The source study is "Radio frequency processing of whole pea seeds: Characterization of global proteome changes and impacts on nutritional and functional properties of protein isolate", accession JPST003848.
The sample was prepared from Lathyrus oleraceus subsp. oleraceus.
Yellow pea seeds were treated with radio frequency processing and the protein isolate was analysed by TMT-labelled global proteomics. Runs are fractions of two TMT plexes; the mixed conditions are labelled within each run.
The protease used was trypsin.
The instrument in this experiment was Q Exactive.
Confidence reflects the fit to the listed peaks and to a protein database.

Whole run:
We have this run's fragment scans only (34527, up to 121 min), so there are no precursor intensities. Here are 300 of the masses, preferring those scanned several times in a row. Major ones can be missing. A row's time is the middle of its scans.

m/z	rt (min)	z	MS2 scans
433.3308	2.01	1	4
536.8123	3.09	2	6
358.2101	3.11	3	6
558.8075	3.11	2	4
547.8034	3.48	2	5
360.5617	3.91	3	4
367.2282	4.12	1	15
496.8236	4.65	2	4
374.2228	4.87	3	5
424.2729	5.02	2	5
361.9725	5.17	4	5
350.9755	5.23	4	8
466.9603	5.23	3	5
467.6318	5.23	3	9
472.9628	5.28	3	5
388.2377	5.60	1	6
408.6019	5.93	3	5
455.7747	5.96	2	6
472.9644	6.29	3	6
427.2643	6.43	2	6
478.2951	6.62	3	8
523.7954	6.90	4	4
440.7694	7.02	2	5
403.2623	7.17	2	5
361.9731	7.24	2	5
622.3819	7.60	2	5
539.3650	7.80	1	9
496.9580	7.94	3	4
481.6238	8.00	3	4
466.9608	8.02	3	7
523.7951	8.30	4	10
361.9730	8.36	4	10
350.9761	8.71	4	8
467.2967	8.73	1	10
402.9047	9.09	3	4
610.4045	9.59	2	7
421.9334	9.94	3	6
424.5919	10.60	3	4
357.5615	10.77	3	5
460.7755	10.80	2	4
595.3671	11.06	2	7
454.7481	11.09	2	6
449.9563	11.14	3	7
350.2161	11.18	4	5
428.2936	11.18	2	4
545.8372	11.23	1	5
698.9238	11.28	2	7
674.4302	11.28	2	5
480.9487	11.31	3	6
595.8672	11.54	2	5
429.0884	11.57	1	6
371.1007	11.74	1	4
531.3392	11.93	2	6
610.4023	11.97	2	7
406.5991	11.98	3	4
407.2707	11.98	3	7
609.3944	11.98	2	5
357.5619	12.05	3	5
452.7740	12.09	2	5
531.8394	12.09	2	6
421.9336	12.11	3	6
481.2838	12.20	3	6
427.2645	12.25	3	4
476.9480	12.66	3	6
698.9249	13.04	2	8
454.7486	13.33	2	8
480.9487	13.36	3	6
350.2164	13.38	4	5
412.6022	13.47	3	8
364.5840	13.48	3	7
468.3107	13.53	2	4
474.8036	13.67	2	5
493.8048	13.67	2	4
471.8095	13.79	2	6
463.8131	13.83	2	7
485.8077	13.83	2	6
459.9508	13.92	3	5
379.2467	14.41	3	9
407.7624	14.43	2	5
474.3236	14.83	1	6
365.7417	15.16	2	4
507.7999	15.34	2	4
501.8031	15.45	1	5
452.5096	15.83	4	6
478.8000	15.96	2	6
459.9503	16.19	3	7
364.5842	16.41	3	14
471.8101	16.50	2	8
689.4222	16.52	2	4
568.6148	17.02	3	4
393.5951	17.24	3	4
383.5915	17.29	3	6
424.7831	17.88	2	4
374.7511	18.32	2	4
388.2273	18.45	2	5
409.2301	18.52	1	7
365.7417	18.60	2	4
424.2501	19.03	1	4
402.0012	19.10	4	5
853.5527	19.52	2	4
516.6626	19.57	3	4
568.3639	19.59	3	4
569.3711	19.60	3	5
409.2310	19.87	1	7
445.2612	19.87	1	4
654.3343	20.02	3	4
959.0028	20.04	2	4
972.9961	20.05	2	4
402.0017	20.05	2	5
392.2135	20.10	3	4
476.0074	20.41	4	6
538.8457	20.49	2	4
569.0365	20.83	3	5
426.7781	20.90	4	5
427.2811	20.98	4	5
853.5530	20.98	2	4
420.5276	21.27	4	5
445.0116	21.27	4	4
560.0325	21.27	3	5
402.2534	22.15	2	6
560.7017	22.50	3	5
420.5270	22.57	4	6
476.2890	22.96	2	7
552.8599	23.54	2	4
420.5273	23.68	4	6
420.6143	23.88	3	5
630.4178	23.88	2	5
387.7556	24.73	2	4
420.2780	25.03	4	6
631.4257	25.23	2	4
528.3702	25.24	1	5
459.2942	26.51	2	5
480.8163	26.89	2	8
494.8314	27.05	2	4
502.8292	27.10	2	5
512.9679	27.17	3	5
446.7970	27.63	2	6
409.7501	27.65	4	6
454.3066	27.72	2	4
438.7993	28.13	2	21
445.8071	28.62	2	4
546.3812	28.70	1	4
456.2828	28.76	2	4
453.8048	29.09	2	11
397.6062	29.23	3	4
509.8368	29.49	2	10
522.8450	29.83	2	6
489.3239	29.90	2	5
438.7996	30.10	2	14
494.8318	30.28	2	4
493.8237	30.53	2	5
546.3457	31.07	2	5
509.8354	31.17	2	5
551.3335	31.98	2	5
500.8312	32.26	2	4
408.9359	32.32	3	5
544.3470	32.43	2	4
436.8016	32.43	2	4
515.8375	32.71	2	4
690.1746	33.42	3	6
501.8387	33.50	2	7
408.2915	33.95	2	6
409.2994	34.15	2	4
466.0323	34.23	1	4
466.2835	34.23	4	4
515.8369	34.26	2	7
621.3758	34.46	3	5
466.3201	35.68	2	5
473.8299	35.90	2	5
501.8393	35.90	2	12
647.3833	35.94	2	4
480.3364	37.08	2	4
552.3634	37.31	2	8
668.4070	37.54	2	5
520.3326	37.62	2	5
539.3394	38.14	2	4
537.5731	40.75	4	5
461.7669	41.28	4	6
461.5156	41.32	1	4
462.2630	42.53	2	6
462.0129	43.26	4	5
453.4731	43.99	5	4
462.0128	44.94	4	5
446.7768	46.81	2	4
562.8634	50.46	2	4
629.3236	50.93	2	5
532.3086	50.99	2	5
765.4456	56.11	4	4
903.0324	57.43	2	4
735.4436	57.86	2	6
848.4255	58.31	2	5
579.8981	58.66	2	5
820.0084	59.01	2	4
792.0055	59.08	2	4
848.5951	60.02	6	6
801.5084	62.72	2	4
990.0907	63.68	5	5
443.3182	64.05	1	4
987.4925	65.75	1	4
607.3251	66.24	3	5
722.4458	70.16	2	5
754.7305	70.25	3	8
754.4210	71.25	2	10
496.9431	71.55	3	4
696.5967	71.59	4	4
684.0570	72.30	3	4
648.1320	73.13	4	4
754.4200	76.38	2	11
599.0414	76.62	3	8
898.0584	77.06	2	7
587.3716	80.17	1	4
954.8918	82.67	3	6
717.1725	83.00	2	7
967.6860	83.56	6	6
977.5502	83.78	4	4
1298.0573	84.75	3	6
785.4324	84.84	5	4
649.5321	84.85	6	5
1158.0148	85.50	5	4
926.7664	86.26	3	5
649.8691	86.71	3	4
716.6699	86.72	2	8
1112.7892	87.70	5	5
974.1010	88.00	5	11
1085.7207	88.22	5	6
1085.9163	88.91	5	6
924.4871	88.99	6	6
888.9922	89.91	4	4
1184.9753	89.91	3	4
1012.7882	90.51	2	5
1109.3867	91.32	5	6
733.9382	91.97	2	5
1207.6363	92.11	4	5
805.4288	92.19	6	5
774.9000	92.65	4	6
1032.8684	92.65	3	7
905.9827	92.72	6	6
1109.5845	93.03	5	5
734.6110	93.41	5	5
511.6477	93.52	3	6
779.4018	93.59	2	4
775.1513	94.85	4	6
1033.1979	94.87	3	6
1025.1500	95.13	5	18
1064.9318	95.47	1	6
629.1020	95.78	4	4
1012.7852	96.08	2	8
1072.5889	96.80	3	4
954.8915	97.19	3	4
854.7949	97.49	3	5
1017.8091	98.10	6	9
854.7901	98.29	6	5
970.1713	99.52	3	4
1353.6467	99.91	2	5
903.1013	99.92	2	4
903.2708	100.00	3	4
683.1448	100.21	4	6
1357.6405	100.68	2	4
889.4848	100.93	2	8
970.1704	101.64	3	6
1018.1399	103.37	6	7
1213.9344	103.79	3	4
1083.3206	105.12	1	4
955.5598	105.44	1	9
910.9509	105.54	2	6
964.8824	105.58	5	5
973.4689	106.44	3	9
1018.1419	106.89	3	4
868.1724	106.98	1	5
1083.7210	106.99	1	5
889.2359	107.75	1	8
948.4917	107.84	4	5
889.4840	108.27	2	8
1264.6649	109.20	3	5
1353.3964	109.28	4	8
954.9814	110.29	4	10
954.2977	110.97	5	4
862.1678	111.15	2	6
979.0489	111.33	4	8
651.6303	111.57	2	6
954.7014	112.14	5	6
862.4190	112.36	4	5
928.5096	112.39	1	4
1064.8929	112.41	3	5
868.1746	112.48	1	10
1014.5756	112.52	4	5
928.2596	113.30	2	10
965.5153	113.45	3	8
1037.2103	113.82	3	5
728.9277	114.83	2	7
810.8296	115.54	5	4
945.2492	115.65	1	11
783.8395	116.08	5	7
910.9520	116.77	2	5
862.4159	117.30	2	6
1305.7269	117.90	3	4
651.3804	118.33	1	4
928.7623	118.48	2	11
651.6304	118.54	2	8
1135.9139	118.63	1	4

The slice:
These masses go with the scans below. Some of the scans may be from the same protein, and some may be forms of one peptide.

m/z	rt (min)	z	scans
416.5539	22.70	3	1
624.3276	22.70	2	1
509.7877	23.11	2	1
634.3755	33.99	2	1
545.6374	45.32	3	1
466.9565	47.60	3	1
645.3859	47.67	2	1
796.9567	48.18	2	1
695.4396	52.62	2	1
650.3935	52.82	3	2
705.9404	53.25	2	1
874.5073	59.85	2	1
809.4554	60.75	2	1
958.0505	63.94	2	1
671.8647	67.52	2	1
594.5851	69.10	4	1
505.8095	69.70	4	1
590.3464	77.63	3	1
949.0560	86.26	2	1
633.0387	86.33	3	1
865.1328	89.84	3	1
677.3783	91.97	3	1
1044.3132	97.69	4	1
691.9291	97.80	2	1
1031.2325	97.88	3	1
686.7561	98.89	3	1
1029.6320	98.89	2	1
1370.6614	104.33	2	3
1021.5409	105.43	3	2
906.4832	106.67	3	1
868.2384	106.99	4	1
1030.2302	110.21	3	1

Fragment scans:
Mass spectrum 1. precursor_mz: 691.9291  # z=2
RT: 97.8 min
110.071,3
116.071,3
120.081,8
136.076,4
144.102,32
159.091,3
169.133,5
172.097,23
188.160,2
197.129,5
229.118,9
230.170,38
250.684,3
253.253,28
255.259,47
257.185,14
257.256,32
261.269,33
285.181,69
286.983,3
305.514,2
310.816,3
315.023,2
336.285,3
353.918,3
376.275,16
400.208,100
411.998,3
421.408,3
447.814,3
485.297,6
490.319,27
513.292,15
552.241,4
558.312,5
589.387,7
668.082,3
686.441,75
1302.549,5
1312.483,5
Assignment: no peptide assigned

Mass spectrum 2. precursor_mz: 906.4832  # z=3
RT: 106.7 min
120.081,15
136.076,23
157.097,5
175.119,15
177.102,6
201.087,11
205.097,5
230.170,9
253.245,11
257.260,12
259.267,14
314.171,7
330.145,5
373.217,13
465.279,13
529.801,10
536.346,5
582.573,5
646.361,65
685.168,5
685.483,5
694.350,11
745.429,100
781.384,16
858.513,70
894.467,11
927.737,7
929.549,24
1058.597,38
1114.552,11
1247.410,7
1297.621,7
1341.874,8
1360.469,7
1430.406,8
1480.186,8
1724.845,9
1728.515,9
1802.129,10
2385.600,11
Assignment: [+229.1629]-TTVDVIAELLGFDGYISPYSTAR, probability 90%
From: Uncharacterized protein (KIW84_055663, A0A9D4X125)
Annotation: 120.081 F immonium, 136.076 Y immonium, 175.119 y1, 177.102 GF-CO internal, 201.087 AE internal, 205.097 GF internal, 230.170 whole tag, 314.171 VDV internal, 646.361 b4, 694.350 y6, 745.429 b5, 781.384 y7, 858.513 b6, 894.467 y8, 929.549 b7, 1058.597 b8, 1114.552 y10

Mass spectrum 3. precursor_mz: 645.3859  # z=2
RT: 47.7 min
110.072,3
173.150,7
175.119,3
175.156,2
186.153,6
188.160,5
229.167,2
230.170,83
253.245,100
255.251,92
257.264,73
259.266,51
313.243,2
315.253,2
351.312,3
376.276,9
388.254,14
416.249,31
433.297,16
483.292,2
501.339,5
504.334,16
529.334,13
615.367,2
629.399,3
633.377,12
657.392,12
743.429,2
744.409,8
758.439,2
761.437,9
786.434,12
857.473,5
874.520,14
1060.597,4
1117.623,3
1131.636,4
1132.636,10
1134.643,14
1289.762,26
Assignment: [+229.1629]-WLQEAGK[+229.1629], probability 99%
From: phosphoribosylformylglycinamidine cyclo-ligase (KIW84_071247, A0A9D4VI99)
Annotation: 230.170 whole tag, 376.276 y1, 388.254 a1, 416.249 b1, 433.297 y2, 501.339 a2, 504.334 y3, 529.334 b2, 615.367 y4-H2O, 629.399 a3, 633.377 y4, 657.392 b3, 743.429 y5-H2O, 744.409 y5-NH3, 758.439 a4, 761.437 y5, 786.434 b4, 857.473 b5, 874.520 y6, 1289.762 parent

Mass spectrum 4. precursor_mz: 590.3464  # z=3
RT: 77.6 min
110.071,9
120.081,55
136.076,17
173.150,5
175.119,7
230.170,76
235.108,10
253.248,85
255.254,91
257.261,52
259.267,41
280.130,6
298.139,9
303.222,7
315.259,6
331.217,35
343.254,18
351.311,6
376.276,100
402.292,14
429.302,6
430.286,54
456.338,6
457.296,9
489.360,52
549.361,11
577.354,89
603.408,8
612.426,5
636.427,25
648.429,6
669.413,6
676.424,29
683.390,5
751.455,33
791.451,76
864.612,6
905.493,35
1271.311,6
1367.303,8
Assignment: [+229.1629]-TVFVDNIDFLK[+229.1629], probability 99%
From: Lactoylglutathione lyase (KIW84_070442, A0A9D4VGR2)
Annotation: 120.081 F immonium, 230.170 whole tag, 303.222 a1, 331.217 b1, 376.276 y1, 402.292 a2, 430.286 b2, 489.360 y2, 549.361 a3, 577.354 b3, 636.427 y3, 648.429 a4, 676.424 b4, 751.455 y4, 791.451 b5, 905.493 b6

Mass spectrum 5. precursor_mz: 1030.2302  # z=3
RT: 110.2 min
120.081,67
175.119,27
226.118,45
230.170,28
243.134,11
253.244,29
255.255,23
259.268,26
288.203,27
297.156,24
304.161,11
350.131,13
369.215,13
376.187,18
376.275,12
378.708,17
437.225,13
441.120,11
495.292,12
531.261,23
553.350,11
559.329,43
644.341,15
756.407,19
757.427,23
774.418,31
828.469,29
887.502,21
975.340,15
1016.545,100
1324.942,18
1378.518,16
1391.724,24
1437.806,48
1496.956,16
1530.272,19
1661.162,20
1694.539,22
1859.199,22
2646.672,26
Assignment: [+229.1629]-LTDQSLELFDFLPQAIQEQLLLER, probability 90%
From: Pyrophosphate--fructose 6-phosphate 1-phosphotransferase subunit beta (PFP-BETA, A0A9D5BNP3)
Annotation: 120.081 F immonium, 175.119 y1, 230.170 whole tag, 297.156 PQA internal, 304.161 y2, 376.187 LFD internal, 559.329 b3, 756.407 b5-H2O, 774.418 b5, 887.502 b6, 1016.545 b7, 1391.724 b10, 1437.806 y12

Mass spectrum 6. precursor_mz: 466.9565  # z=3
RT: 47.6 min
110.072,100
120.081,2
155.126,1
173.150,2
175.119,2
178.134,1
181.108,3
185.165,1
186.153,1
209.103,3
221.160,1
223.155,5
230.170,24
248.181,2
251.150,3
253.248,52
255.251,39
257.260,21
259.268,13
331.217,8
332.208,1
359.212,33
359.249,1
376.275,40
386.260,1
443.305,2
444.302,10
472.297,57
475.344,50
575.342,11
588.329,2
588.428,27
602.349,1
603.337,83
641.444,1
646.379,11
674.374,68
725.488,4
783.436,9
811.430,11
Assignment: [+229.1629]-ELMAHLVK[+229.1629], probability 99%
From: Phosphoglucomutase, cytoplasmic (PGM1, Q9SM60)
Annotation: 110.072 H immonium, 181.108 AH-CO internal, 209.103 AH internal, 223.155 HL-CO internal, 230.170 whole tag, 251.150 HL internal, 331.217 a1, 359.212 b1, 359.249 y1-NH3, 376.275 y1, 444.302 a2, 472.297 b2, 475.344 y2, 575.342 a3, 588.428 y3, 603.337 b3, 646.379 a4, 674.374 b4, 725.488 y4, 783.436 a5, 811.430 b5

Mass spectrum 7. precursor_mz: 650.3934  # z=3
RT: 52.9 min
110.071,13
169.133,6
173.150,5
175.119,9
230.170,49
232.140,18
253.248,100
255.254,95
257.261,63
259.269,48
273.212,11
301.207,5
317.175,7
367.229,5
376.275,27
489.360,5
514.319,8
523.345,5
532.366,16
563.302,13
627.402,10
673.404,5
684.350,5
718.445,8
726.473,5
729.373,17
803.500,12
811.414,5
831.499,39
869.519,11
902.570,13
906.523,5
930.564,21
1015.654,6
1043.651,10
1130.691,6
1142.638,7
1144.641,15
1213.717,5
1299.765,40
Assignment: [+229.1629]-DK[+229.1629]EVISTWGVK[+229.1629], probability 99%
From: Pyruvate kinase (KIW84_062138, A0A9D4W506)
Annotation: 230.170 whole tag, 376.275 y1, 532.366 y3, 718.445 y4, 803.500 a3, 831.499 b3, 902.570 a4, 906.523 y6, 930.564 b4, 1015.654 a5, 1043.651 b5, 1130.691 b6, 1213.717 b7-H2O

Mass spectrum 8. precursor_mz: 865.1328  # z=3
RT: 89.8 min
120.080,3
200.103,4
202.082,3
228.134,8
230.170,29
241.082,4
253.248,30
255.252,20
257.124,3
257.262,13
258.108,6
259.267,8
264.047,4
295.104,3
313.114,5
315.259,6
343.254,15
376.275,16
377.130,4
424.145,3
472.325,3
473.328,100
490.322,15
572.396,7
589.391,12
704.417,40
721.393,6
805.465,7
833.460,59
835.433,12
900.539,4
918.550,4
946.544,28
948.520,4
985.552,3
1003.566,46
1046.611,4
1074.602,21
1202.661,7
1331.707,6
Assignment: [+229.1629]-IFVDELGAQENSLINC[+45.9877]VPK[+229.1629], probability 90%
From: Phosphoglucomutase, cytoplasmic (PGM1, Q9SM60)
Annotation: 120.080 F immonium, 200.103 AQ internal, 202.082 NS internal, 228.134 IN internal, 230.170 whole tag, 257.124 GAQ internal, 258.108 QE internal, 264.047 NC[+45.9877] internal, 315.259 a1, 343.254 b1, 376.275 y1, 377.130 INC[+45.9877] internal, 473.328 y2, 490.322 b2, 572.396 y3, 589.391 b3, 704.417 b4, 721.393 y4, 805.465 a5, 833.460 b5, 835.433 y5, 918.550 a6, 946.544 b6, 948.520 y6, 985.552 b7-H2O, 1003.566 b7, 1046.611 a8, 1074.602 b8, 1202.661 b9, 1331.707 b10

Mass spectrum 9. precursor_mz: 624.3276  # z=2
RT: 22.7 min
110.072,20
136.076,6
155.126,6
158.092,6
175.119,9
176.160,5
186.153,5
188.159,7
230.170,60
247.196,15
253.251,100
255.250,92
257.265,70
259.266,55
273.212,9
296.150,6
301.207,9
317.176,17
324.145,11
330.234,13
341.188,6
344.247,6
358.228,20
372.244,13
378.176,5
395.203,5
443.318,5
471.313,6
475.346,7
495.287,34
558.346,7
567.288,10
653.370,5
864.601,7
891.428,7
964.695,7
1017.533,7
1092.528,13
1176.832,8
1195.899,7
Assignment: [+229.1629]-QHWATYGR, probability 98%
From: Phosphoglucomutase, cytoplasmic (PGM1, Q9SM60)
Annotation: 110.072 H immonium, 136.076 Y immonium, 158.092 y1-NH3, 175.119 y1, 230.170 whole tag, 330.234 a1, 358.228 b1, 378.176 y3-NH3, 395.203 y3, 495.287 b2, 567.288 y5, 653.370 a3

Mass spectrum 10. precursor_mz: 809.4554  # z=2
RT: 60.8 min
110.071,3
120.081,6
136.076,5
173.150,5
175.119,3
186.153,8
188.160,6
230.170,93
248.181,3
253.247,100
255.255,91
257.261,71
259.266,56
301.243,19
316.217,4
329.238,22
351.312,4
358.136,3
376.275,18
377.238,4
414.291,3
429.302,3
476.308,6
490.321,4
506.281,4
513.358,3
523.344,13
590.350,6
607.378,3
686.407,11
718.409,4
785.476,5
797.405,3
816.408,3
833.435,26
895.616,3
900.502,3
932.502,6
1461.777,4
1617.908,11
Assignment: [+229.1629]-VFNQDVYFK[+229.1629], probability 99%
From: Pyruvate kinase (KIW84_062138, A0A9D4W506)
Annotation: 120.081 F immonium, 136.076 Y immonium, 230.170 whole tag, 301.243 a1, 329.238 b1, 358.136 NQD internal, 376.275 y1, 476.308 b2, 523.344 y2, 590.350 b3, 686.407 y3, 718.409 b4, 785.476 y4, 816.408 b5-NH3, 833.435 b5, 900.502 y5, 932.502 b6, 1617.908 parent

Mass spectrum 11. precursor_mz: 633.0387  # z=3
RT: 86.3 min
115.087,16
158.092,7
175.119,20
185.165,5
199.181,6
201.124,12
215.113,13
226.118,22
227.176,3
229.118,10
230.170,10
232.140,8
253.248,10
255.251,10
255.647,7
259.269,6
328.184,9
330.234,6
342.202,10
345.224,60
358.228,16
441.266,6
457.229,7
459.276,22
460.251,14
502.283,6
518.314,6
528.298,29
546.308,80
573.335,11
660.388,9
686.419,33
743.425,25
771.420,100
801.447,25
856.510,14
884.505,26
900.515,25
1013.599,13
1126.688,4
Assignment: [+229.1629]-QTSPQIIVDLLDIGR, probability 99%
From: Peroxisomal fatty acid beta-oxidation multifunctional protein mfp2 (KIW84_014301, A0A9D5GZ09)
Annotation: 158.092 y1-NH3, 175.119 y1, 199.181 II-CO internal, 201.124 DL-CO internal, 215.113 y2-NH3, 226.118 PQ internal, 227.176 II internal, 229.118 DL internal, 230.170 whole tag, 232.140 y2, 328.184 IVD internal, 330.234 a1, 342.202 DLL internal, 345.224 y3, 358.228 b1, 441.266 b2-H2O, 457.229 DLLD internal, 459.276 b2, 460.251 y4, 518.314 a3, 528.298 b3-H2O, 546.308 b3, 573.335 y5, 686.419 y6, 743.425 a5, 771.420 b5, 801.447 y7, 856.510 a6, 884.505 b6, 900.515 y8, 1013.599 y9, 1126.688 y10

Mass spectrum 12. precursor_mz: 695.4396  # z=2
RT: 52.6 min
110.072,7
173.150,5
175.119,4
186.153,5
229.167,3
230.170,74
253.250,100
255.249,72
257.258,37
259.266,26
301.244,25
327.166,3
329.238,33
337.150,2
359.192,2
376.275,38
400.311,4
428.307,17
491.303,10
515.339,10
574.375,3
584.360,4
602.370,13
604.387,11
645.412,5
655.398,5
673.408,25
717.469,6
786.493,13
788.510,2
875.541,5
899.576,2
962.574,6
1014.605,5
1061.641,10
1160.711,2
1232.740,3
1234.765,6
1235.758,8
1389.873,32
Assignment: [+229.1629]-VVSSAIIDK[+229.1629], probability 99%
From: 26S proteasome regulatory subunit S10B B (KIW84_050505, A0A9D4WJW7)
Annotation: 230.170 whole tag, 301.244 a1, 329.238 b1, 359.192 SSAI internal, 376.275 y1, 400.311 a2, 428.307 b2, 491.303 y2, 515.339 b3, 574.375 a4, 584.360 b4-H2O, 602.370 b4, 604.387 y3, 645.412 a5, 655.398 b5-H2O, 673.408 b5, 717.469 y4, 786.493 b6, 788.510 y5, 875.541 y6, 899.576 b7, 962.574 y7, 1014.605 b8, 1061.641 y8, 1389.873 parent

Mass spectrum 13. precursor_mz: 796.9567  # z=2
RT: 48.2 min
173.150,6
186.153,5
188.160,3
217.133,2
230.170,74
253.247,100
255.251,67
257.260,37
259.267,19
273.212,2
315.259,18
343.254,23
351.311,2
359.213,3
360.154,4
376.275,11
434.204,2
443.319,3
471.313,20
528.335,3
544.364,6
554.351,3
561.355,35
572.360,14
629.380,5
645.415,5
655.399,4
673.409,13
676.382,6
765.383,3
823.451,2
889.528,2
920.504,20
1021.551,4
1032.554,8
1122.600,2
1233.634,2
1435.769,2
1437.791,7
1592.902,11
Assignment: [+229.1629]-IQTTPFDGQK[+229.1629], probability 99%
From: Phosphoglucomutase, cytoplasmic (PGM1, Q9SM60)
Annotation: 230.170 whole tag, 315.259 a1, 343.254 b1, 360.154 PFD internal, 376.275 y1, 443.319 a2, 471.313 b2, 544.364 a3, 554.351 b3-H2O, 561.355 y3, 572.360 b3, 645.415 a4, 655.399 b4-H2O, 673.409 b4, 676.382 y4, 823.451 y5, 920.504 y6, 1021.551 y7, 1032.554 b7, 1122.600 y8, 1233.634 y9-NH3, 1592.902 parent

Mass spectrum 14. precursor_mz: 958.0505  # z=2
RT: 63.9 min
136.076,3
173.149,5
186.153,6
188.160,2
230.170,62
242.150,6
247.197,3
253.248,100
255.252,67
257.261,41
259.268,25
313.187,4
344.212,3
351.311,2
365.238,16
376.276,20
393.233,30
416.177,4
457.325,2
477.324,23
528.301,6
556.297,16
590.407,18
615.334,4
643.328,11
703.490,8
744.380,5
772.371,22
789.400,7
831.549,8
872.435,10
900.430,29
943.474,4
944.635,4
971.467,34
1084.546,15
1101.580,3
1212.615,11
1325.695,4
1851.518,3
Assignment: [+229.1629]-YYSEQAIQIITK[+229.1629], probability 99%
From: Phosphoglucomutase, cytoplasmic (PGM1, Q9SM60)
Annotation: 136.076 Y immonium, 230.170 whole tag, 242.150 IQ internal, 313.187 QAI internal, 365.238 a1, 376.276 y1, 393.233 b1, 416.177 SEQA internal, 477.324 y2, 528.301 a2, 556.297 b2, 590.407 y3, 615.334 a3, 643.328 b3, 703.490 y4, 744.380 a4, 772.371 b4, 831.549 y5, 872.435 a5, 900.430 b5, 943.474 a6, 944.635 y6, 971.467 b6, 1084.546 b7, 1212.615 b8, 1325.695 b9

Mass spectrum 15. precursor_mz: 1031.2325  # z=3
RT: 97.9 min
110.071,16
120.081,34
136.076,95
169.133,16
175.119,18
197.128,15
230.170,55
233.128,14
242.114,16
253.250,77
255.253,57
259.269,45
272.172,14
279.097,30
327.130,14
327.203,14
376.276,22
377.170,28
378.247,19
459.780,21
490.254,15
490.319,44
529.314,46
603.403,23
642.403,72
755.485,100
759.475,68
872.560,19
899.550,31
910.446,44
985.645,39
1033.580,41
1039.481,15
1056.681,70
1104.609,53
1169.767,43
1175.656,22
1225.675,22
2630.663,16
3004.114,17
Assignment: [+229.1629]-AIDLLYDAALVSSGFTPDNPAQLGGK[+229.1629], probability 90%
From: Histidine kinase/HSP90-like ATPase domain-containing protein (KIW84_020095, A0A9D4Y4T0)
Annotation: 120.081 F immonium, 136.076 Y immonium, 230.170 whole tag, 279.097 YD internal, 327.130 PDN internal, 376.276 y1, 490.319 y3, 529.314 b3, 603.403 y4, 642.403 b4, 755.485 b5, 899.550 y7, 1033.580 b7, 1104.609 b8, 1175.656 b9, 1225.675 y10

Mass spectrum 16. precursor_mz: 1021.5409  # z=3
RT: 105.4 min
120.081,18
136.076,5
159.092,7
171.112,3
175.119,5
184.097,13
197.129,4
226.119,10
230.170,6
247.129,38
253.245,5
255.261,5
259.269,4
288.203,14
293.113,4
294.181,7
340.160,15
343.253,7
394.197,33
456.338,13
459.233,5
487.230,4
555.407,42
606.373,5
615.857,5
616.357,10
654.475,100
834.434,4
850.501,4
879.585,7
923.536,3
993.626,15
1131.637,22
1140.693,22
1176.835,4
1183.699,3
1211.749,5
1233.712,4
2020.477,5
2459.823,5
Assignment: no reliable match

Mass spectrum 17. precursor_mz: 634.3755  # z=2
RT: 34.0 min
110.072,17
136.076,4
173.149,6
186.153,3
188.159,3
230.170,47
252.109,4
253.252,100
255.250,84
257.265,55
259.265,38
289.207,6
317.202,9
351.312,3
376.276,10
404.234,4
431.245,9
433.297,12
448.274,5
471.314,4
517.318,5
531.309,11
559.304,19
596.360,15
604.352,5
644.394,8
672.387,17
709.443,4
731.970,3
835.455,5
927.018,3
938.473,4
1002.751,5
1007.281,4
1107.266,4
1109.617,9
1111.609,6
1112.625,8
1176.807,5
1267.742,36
Assignment: [+229.1629]-SNQLYGK[+229.1629], probability 99%
From: Fe2OG dioxygenase domain-containing protein (KIW84_072556, A0A9D4VLA9)
Annotation: 136.076 Y immonium, 230.170 whole tag, 289.207 a1, 317.202 b1, 376.276 y1, 431.245 b2, 433.297 y2, 531.309 a3, 559.304 b3, 596.360 y3, 644.394 a4, 672.387 b4, 709.443 y4, 835.455 b5, 1267.742 parent

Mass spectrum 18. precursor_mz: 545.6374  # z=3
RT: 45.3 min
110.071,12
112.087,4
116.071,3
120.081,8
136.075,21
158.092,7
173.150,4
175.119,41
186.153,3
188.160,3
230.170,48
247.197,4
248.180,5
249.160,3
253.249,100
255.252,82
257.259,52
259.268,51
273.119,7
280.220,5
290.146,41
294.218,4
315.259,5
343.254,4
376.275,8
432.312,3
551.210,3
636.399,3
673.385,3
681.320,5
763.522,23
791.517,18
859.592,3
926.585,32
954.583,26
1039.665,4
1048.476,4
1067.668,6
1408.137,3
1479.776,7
Assignment: [+229.1629]-K[+229.1629]GFYLYDDR, probability 99%
From: Peroxisomal fatty acid beta-oxidation multifunctional protein mfp2 (KIW84_014301, A0A9D5GZ09)
Annotation: 112.087 R-NH3 immonium, 120.081 F immonium, 136.075 Y immonium, 158.092 y1-NH3, 175.119 y1, 230.170 whole tag, 273.119 y2-NH3, 290.146 y2, 294.218 b1²⁺, 551.210 y4-NH3, 673.385 b7²⁺, 681.320 y5, 763.522 a3, 791.517 b3, 926.585 a4, 954.583 b4, 1039.665 a5, 1048.476 y8, 1067.668 b5

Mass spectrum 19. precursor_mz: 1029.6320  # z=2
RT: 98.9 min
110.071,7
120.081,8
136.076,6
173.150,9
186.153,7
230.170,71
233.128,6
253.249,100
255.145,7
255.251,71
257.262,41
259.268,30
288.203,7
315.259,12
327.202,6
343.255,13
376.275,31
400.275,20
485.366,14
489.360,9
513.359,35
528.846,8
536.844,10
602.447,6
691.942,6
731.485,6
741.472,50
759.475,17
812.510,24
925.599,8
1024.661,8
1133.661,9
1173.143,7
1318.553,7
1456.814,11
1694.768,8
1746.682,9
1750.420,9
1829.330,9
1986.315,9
Assignment: [+229.1629]-LGLIDAIVSSEELLK[+229.1629], probability 99%
From: Altered inheritance of mitochondria protein 1 (KIW84_011109, A0A9D5BC66)
Annotation: 230.170 whole tag, 315.259 a1, 343.255 b1, 376.275 y1, 400.275 b2, 485.366 a3, 489.360 y2, 513.359 b3, 602.447 y3, 731.485 y4, 741.472 b5, 812.510 b6, 925.599 b7, 1024.661 b8, 1133.661 y8, 1456.814 b12

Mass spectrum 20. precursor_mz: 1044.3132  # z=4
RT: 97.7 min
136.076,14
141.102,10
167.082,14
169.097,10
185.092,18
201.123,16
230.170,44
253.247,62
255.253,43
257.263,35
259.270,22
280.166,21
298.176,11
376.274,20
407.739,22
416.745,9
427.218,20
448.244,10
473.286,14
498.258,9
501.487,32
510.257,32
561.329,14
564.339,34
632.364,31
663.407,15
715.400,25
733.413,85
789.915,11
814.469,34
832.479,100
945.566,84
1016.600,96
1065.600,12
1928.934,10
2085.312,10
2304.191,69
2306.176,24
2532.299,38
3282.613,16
Assignment: [+229.1629]-MSLATVIAPSLETVVEPASELLDNERNPAAYVGMK[+229.1629], probability 90%
From: Fe2OG dioxygenase domain-containing protein (KIW84_072556, A0A9D4VLA9)
Annotation: 136.076 Y immonium, 141.102 AP-CO internal, 167.082 PS-H2O internal, 169.097 AP internal, 185.092 PS internal, 201.123 SL internal, 230.170 whole tag, 280.166 PSL-H2O internal, 298.176 PSL internal, 376.274 y1, 427.218 PSLE internal, 448.244 b2, 498.258 PASEL internal, 561.329 b3, 564.339 y3, 632.364 b4, 663.407 y4, 715.400 b5-H2O, 733.413 b5, 789.915 y12²⁺, 814.469 b6-H2O, 832.479 b6, 945.566 b7, 1016.600 b8, 1065.600 y8, 2304.191 y19, 2532.299 y21

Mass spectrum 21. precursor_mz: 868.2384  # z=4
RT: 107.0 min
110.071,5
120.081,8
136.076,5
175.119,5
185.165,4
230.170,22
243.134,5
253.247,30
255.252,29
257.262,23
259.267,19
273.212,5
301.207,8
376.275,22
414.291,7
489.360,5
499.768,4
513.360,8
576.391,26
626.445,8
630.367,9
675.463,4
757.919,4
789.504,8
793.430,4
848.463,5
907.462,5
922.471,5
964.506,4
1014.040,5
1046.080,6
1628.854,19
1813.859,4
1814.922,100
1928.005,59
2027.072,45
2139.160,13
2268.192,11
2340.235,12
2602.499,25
Assignment: [+229.1629]-GTLEYESFK[+229.1629]DADLVIEAVIENVSLK[+229.1629], probability 99%
From: Peroxisomal fatty acid beta-oxidation multifunctional protein mfp2 (KIW84_014301, A0A9D5GZ09)
Annotation: 120.081 F immonium, 136.076 Y immonium, 230.170 whole tag, 243.134 LE internal, 376.275 y1, 489.360 y2, 576.391 y3, 630.367 b4, 675.463 y4, 789.504 y5, 793.430 b5, 922.471 b6, 964.506 b13²⁺, 1014.040 b14²⁺, 1628.854 b10, 1814.922 b12, 1928.005 b13, 2027.072 b14, 2340.235 b17

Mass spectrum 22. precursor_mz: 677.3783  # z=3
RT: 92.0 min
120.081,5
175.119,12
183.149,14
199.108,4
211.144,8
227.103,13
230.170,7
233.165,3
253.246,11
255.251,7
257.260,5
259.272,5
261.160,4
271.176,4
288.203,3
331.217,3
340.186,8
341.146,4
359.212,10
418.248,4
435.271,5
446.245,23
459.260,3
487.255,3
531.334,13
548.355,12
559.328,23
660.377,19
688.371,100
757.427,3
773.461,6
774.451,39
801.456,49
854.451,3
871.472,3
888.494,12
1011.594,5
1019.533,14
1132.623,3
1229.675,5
Assignment: [+229.1629]-ESIELPLMNPELFLR, probability 99%
From: 26S proteasome regulatory subunit S10B B (KIW84_050505, A0A9D4WJW7)
Annotation: 120.081 F immonium, 175.119 y1, 183.149 LP-CO internal, 199.108 PE-CO internal, 211.144 LP internal, 227.103 PE internal, 230.170 whole tag, 233.165 LF-CO internal, 261.160 LF internal, 271.176 y2-NH3, 288.203 y2, 331.217 a1, 340.186 ELP internal, 341.146 NPE internal, 359.212 b1, 418.248 a2, 435.271 y3, 446.245 b2, 487.255 PELF internal, 531.334 a3, 548.355 y4, 559.328 b3, 660.377 y5-NH3, 688.371 b4, 757.427 y6-NH3, 773.461 a5, 774.451 y6, 801.456 b5, 871.472 y7-NH3, 888.494 y7, 1011.594 b7, 1019.533 y8, 1132.623 y9, 1229.675 y10

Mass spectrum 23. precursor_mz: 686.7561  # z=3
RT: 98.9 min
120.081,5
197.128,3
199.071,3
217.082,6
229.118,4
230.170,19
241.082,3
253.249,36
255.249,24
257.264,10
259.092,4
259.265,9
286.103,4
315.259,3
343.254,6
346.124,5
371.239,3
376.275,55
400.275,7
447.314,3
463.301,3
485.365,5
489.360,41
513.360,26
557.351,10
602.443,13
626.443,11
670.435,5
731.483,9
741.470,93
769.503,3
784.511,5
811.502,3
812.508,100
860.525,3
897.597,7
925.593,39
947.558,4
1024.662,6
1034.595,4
Same neutral mass as scan 19, at another charge and at about the same time. The peaks in common include scan 19's b5, b6, b7, b8, y1, y2, y3 and y4.
Assignment: [+229.1629]-LGLIDAIVSSEELLK[+229.1629], probability 99%
From: Altered inheritance of mitochondria protein 1 (KIW84_011109, A0A9D5BC66)
Annotation: 199.071 SE-H2O internal, 217.082 SE internal, 229.118 ID internal, 230.170 whole tag, 241.082 EE-H2O internal, 259.092 EE internal, 315.259 a1, 343.254 b1, 346.124 SEE internal, 376.275 y1, 400.275 b2, 485.365 a3, 489.360 y2, 513.360 b3, 602.443 y3, 626.443 b4, 731.483 y4, 741.470 b5, 784.511 a6, 812.508 b6, 860.525 y5, 897.597 a7, 925.593 b7, 947.558 y6, 1024.662 b8, 1034.595 y7

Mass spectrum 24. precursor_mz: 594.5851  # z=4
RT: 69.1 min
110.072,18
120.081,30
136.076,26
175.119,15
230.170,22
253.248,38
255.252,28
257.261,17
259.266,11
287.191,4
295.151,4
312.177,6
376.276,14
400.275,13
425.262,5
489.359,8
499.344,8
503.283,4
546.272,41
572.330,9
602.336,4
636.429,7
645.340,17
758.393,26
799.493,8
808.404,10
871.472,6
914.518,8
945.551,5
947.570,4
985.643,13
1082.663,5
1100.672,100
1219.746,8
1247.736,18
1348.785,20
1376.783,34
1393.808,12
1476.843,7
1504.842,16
Assignment: [+229.1629]-GLVEK[+229.1629]DFEQIGEFLHR, probability 99%
From: Serine hydroxymethyltransferase (KIW84_052968, A0A9D4WP21)
Annotation: 110.072 H immonium, 120.081 F immonium, 175.119 y1, 230.170 whole tag, 287.191 b1, 295.151 y2-NH3, 312.177 y2, 400.275 b2, 425.262 y3, 499.344 b3, 572.330 y4, 602.336 EK[+229.1629]D internal, 758.393 y6, 871.472 y7, 985.643 b5, 1082.663 b6-H2O, 1100.672 b6, 1219.746 a7, 1247.736 b7, 1348.785 a8, 1376.783 b8, 1476.843 a9, 1504.842 b9

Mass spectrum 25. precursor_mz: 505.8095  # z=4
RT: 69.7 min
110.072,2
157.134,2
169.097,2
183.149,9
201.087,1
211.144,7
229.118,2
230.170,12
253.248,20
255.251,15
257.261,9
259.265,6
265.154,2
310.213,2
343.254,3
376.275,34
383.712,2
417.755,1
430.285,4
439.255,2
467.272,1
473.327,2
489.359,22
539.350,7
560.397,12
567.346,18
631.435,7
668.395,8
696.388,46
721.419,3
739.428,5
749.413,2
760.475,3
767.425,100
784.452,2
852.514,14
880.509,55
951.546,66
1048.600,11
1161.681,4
Assignment: [+229.1629]-LSHEALAPLVEAALK[+229.1629], probability 99%
From: Phosphoglucomutase, cytoplasmic (PGM1, Q9SM60)
Annotation: 110.072 H immonium, 169.097 AP internal, 183.149 PL-CO internal, 201.087 EA internal, 211.144 PL internal, 229.118 VE internal, 230.170 whole tag, 310.213 PLV internal, 343.254 b1, 376.275 y1, 430.285 b2, 439.255 PLVE internal, 467.272 b7-H2O²⁺, 489.359 y2, 539.350 a3, 560.397 y3, 567.346 b3, 631.435 y4, 668.395 a4, 696.388 b4, 739.428 a5, 749.413 b5-H2O, 760.475 y5, 767.425 b5, 852.514 a6, 880.509 b6, 951.546 b7, 1048.600 b8, 1161.681 b9

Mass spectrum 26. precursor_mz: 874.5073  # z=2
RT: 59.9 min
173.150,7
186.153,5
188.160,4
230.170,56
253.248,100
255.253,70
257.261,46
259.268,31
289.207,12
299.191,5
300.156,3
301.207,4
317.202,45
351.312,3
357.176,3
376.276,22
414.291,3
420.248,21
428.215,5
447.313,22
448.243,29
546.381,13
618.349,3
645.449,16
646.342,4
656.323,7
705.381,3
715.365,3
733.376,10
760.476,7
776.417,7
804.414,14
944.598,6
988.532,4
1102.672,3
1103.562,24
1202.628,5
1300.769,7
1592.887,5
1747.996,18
Assignment: [+229.1629]-SMPTSAALDVVAK[+229.1629], probability 99%
From: Phosphoglucomutase, cytoplasmic (PGM1, Q9SM60)
Annotation: 230.170 whole tag, 289.207 a1, 300.156 ALD internal, 317.202 b1, 357.176 PTSA internal, 376.276 y1, 420.248 a2, 428.215 PTSAA internal, 447.313 y2, 448.243 b2, 546.381 y3, 618.349 a4, 645.449 y4, 646.342 b4, 705.381 a5, 715.365 b5-H2O, 733.376 b5, 760.476 y5, 776.417 a6, 804.414 b6, 944.598 y7, 988.532 b8, 1102.672 y9, 1103.562 b9, 1202.628 b10, 1300.769 y11, 1747.996 parent

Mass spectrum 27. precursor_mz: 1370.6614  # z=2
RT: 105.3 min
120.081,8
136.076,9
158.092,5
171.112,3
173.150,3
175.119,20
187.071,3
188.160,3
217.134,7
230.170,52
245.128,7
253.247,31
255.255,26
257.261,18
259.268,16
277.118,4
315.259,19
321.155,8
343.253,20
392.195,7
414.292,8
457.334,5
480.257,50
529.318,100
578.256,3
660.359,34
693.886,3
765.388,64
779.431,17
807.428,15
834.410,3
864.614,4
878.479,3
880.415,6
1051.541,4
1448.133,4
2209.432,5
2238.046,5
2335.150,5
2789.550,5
Assignment: unidentified

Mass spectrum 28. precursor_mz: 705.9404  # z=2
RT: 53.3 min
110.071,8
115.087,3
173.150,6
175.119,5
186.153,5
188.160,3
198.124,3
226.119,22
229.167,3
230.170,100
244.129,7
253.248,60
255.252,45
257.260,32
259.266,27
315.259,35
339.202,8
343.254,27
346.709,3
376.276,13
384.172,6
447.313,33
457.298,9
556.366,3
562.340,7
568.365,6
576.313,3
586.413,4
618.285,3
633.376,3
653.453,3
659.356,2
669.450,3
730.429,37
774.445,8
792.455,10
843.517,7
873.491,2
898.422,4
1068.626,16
Assignment: [+229.1629]-IPQLPADAK[+229.1629], probability 99%
From: Protein TIC 55, chloroplastic (TIC55, O49931)
Annotation: 230.170 whole tag, 315.259 a1, 339.202 PQL internal, 343.254 b1, 376.276 y1, 447.313 y2, 562.340 y3, 568.365 b3, 633.376 y4, 730.429 y5, 843.517 y6, 1068.626 y8

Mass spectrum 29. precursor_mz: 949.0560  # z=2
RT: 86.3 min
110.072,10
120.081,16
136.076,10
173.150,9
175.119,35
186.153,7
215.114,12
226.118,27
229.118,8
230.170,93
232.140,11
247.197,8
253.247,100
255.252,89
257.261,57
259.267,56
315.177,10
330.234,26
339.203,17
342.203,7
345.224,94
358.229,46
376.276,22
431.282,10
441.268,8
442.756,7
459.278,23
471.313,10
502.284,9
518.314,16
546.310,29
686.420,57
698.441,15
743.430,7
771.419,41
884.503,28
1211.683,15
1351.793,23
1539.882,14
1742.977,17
Same neutral mass as scan 11, at another charge and at about the same time. The peaks in common include scan 11's b2, b3, b5, b6, y1, y2, y3 and y6.
Assignment: [+229.1629]-QTSPQIIVDLLDIGR, probability 99%
From: Peroxisomal fatty acid beta-oxidation multifunctional protein mfp2 (KIW84_014301, A0A9D5GZ09)
Annotation: 175.119 y1, 215.114 y2-NH3, 226.118 PQ internal, 229.118 DL internal, 230.170 whole tag, 232.140 y2, 330.234 a1, 339.203 PQI internal, 342.203 DLL internal, 345.224 y3, 358.229 b1, 431.282 a2, 441.268 b2-H2O, 459.278 b2, 518.314 a3, 546.310 b3, 686.420 y6, 743.430 a5, 771.419 b5, 884.503 b6, 1211.683 b9, 1351.793 y12, 1539.882 y14

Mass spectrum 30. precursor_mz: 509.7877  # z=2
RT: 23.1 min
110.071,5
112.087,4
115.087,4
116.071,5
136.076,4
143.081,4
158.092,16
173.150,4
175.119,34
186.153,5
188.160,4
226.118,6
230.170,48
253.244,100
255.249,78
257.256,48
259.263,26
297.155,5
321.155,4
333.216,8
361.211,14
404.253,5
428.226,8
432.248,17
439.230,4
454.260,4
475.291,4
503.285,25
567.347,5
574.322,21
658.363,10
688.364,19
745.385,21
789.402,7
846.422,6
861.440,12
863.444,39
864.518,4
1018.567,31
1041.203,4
Assignment: [+229.1629]-MAAANGVR, probability 99%
From: Phosphoglucomutase, cytoplasmic (PGM1, Q9SM60)
Annotation: 112.087 R-NH3 immonium, 158.092 y1-NH3, 175.119 y1, 230.170 whole tag, 333.216 a1, 361.211 b1, 404.253 a2, 428.226 y4-NH3, 432.248 b2, 475.291 a3, 503.285 b3, 574.322 b4, 658.363 y7, 688.364 b5, 745.385 b6, 1018.567 parent

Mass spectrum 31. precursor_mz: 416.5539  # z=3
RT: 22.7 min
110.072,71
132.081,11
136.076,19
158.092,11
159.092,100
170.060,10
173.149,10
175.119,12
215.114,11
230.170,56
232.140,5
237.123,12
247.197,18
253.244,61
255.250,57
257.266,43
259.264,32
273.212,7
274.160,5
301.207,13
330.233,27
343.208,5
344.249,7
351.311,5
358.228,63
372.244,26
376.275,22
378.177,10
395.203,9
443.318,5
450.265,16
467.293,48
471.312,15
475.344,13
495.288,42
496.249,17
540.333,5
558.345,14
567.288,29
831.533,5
Same neutral mass as scan 9, at another charge and at about the same time. Recurring here: that scan's b1, b2, y1, y3 and y5.
Assignment: [+229.1629]-QHWATYGR, probability 99%
From: Phosphoglucomutase, cytoplasmic (PGM1, Q9SM60)
Annotation: 110.072 H immonium, 136.076 Y immonium, 158.092 y1-NH3, 159.092 W immonium, 175.119 y1, 215.114 y2-NH3, 230.170 whole tag, 232.140 y2, 330.233 a1, 358.228 b1, 378.177 y3-NH3, 395.203 y3, 467.293 a2, 495.288 b2, 496.249 y4, 567.288 y5

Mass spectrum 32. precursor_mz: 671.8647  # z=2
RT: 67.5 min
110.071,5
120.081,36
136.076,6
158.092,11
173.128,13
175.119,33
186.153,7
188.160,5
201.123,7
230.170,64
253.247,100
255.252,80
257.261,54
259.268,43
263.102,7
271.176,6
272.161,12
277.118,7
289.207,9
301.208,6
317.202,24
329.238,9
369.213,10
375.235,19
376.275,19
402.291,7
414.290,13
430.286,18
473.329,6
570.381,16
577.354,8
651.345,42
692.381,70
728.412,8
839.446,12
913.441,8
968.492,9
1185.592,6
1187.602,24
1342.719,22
Assignment: [+229.1629]-SIFDFESIR, probability 99%
From: Phosphoglucomutase, cytoplasmic (PGM1, Q9SM60)
Annotation: 120.081 F immonium, 158.092 y1-NH3, 175.119 y1, 230.170 whole tag, 271.176 y2-NH3, 289.207 a1, 317.202 b1, 375.235 y3, 402.291 a2, 430.286 b2, 577.354 b3, 651.345 y5, 692.381 b4, 839.446 b5, 913.441 y7, 968.492 b6, 1342.719 parent

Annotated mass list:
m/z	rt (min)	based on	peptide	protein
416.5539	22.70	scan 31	[+229.1629]-QHWATYGR	PGM1
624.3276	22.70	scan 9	[+229.1629]-QHWATYGR	PGM1
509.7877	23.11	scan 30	[+229.1629]-MAAANGVR	PGM1
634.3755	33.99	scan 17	[+229.1629]-SNQLYGK[+229.1629]	Fe2OG dioxygenase domain-containing protein (A0A9D4VLA9)
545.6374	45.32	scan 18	[+229.1629]-K[+229.1629]GFYLYDDR	Peroxisomal fatty acid beta-oxidation multifunctional protein mfp2 (A0A9D5GZ09)
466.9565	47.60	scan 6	[+229.1629]-ELMAHLVK[+229.1629]	PGM1
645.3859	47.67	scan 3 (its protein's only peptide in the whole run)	[+229.1629]-WLQEAGK[+229.1629]	phosphoribosylformylglycinamidine cyclo-ligase (A0A9D4VI99) (rests on one peptide)
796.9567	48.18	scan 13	[+229.1629]-IQTTPFDGQK[+229.1629]	PGM1
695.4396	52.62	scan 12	[+229.1629]-VVSSAIIDK[+229.1629]	26S proteasome regulatory subunit S10B B (A0A9D4WJW7)
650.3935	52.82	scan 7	[+229.1629]-DK[+229.1629]EVISTWGVK[+229.1629]	Pyruvate kinase (A0A9D4W506)
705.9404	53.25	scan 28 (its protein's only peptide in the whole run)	[+229.1629]-IPQLPADAK[+229.1629]	TIC55 (rests on one peptide)
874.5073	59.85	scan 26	[+229.1629]-SMPTSAALDVVAK[+229.1629]	PGM1
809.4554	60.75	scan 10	[+229.1629]-VFNQDVYFK[+229.1629]	Pyruvate kinase (A0A9D4W506)
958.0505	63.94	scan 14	[+229.1629]-YYSEQAIQIITK[+229.1629]	PGM1
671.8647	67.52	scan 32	[+229.1629]-SIFDFESIR	PGM1
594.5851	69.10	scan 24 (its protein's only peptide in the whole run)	[+229.1629]-GLVEK[+229.1629]DFEQIGEFLHR	Serine hydroxymethyltransferase (A0A9D4WP21) (rests on one peptide)
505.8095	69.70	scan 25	[+229.1629]-LSHEALAPLVEAALK[+229.1629]	PGM1
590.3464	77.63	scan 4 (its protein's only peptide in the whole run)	[+229.1629]-TVFVDNIDFLK[+229.1629]	Lactoylglutathione lyase (A0A9D4VGR2) (rests on one peptide)
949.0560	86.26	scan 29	[+229.1629]-QTSPQIIVDLLDIGR	Peroxisomal fatty acid beta-oxidation multifunctional protein mfp2 (A0A9D5GZ09)
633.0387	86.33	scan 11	[+229.1629]-QTSPQIIVDLLDIGR	Peroxisomal fatty acid beta-oxidation multifunctional protein mfp2 (A0A9D5GZ09)
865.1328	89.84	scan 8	[+229.1629]-IFVDELGAQENSLINC[+45.9877]VPK[+229.1629]	PGM1
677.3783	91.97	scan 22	[+229.1629]-ESIELPLMNPELFLR	26S proteasome regulatory subunit S10B B (A0A9D4WJW7)
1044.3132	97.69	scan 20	[+229.1629]-MSLATVIAPSLETVVEPASELLDNERNPAAYVGMK[+229.1629]	Fe2OG dioxygenase domain-containing protein (A0A9D4VLA9)
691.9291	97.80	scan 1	unknown	-
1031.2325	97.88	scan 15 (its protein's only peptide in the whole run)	[+229.1629]-AIDLLYDAALVSSGFTPDNPAQLGGK[+229.1629]	Histidine kinase/HSP90-like ATPase domain-containing protein (A0A9D4Y4T0) (rests on one peptide)
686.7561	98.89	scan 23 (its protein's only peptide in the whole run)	[+229.1629]-LGLIDAIVSSEELLK[+229.1629]	Altered inheritance of mitochondria protein 1 (A0A9D5BC66) (rests on one peptide)
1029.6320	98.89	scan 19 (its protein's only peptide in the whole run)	[+229.1629]-LGLIDAIVSSEELLK[+229.1629]	Altered inheritance of mitochondria protein 1 (A0A9D5BC66) (rests on one peptide)
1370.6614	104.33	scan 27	unknown	-
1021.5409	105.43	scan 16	unknown	-
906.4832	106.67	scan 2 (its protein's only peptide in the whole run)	[+229.1629]-TTVDVIAELLGFDGYISPYSTAR	Uncharacterized protein (A0A9D4X125) (rests on one peptide)
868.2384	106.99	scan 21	[+229.1629]-GTLEYESFK[+229.1629]DADLVIEAVIENVSLK[+229.1629]	Peroxisomal fatty acid beta-oxidation multifunctional protein mfp2 (A0A9D5GZ09)
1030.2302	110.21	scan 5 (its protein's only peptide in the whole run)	[+229.1629]-LTDQSLELFDFLPQAIQEQLLLER	PFP-BETA (rests on one peptide)

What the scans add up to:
- Scans 6, 8, 9, 13, 14, 25, 26, 30, 31 and 32: 9 peptides of Phosphoglucomutase, cytoplasmic (PGM1, Q9SM60). These scans cover residues 9-18, 66-85, 207-215, 241-259, 345-357, 434-441, 459-466 and 551-565 of its 582 residues.
- Scans 7 and 10: 2 peptides of Pyruvate kinase (KIW84_062138, A0A9D4W506). These scans cover residues 208-218 and 373-381 of its 527 residues.
- Scans 11, 18, 21 and 29: 3 peptides of Peroxisomal fatty acid beta-oxidation multifunctional protein mfp2 (KIW84_014301, A0A9D5GZ09). These scans cover residues 379-403, 464-478 and 580-588 of its 722 residues.
- Scans 12 and 22: 2 peptides of 26S proteasome regulatory subunit S10B B (KIW84_050505, A0A9D4WJW7). These scans cover residues 152-166 and 203-211 of its 398 residues.
- Scans 17 and 20: 2 peptides of Fe2OG dioxygenase domain-containing protein (KIW84_072556, A0A9D4VLA9). These scans cover residues 308-342 and 352-358 of its 366 residues.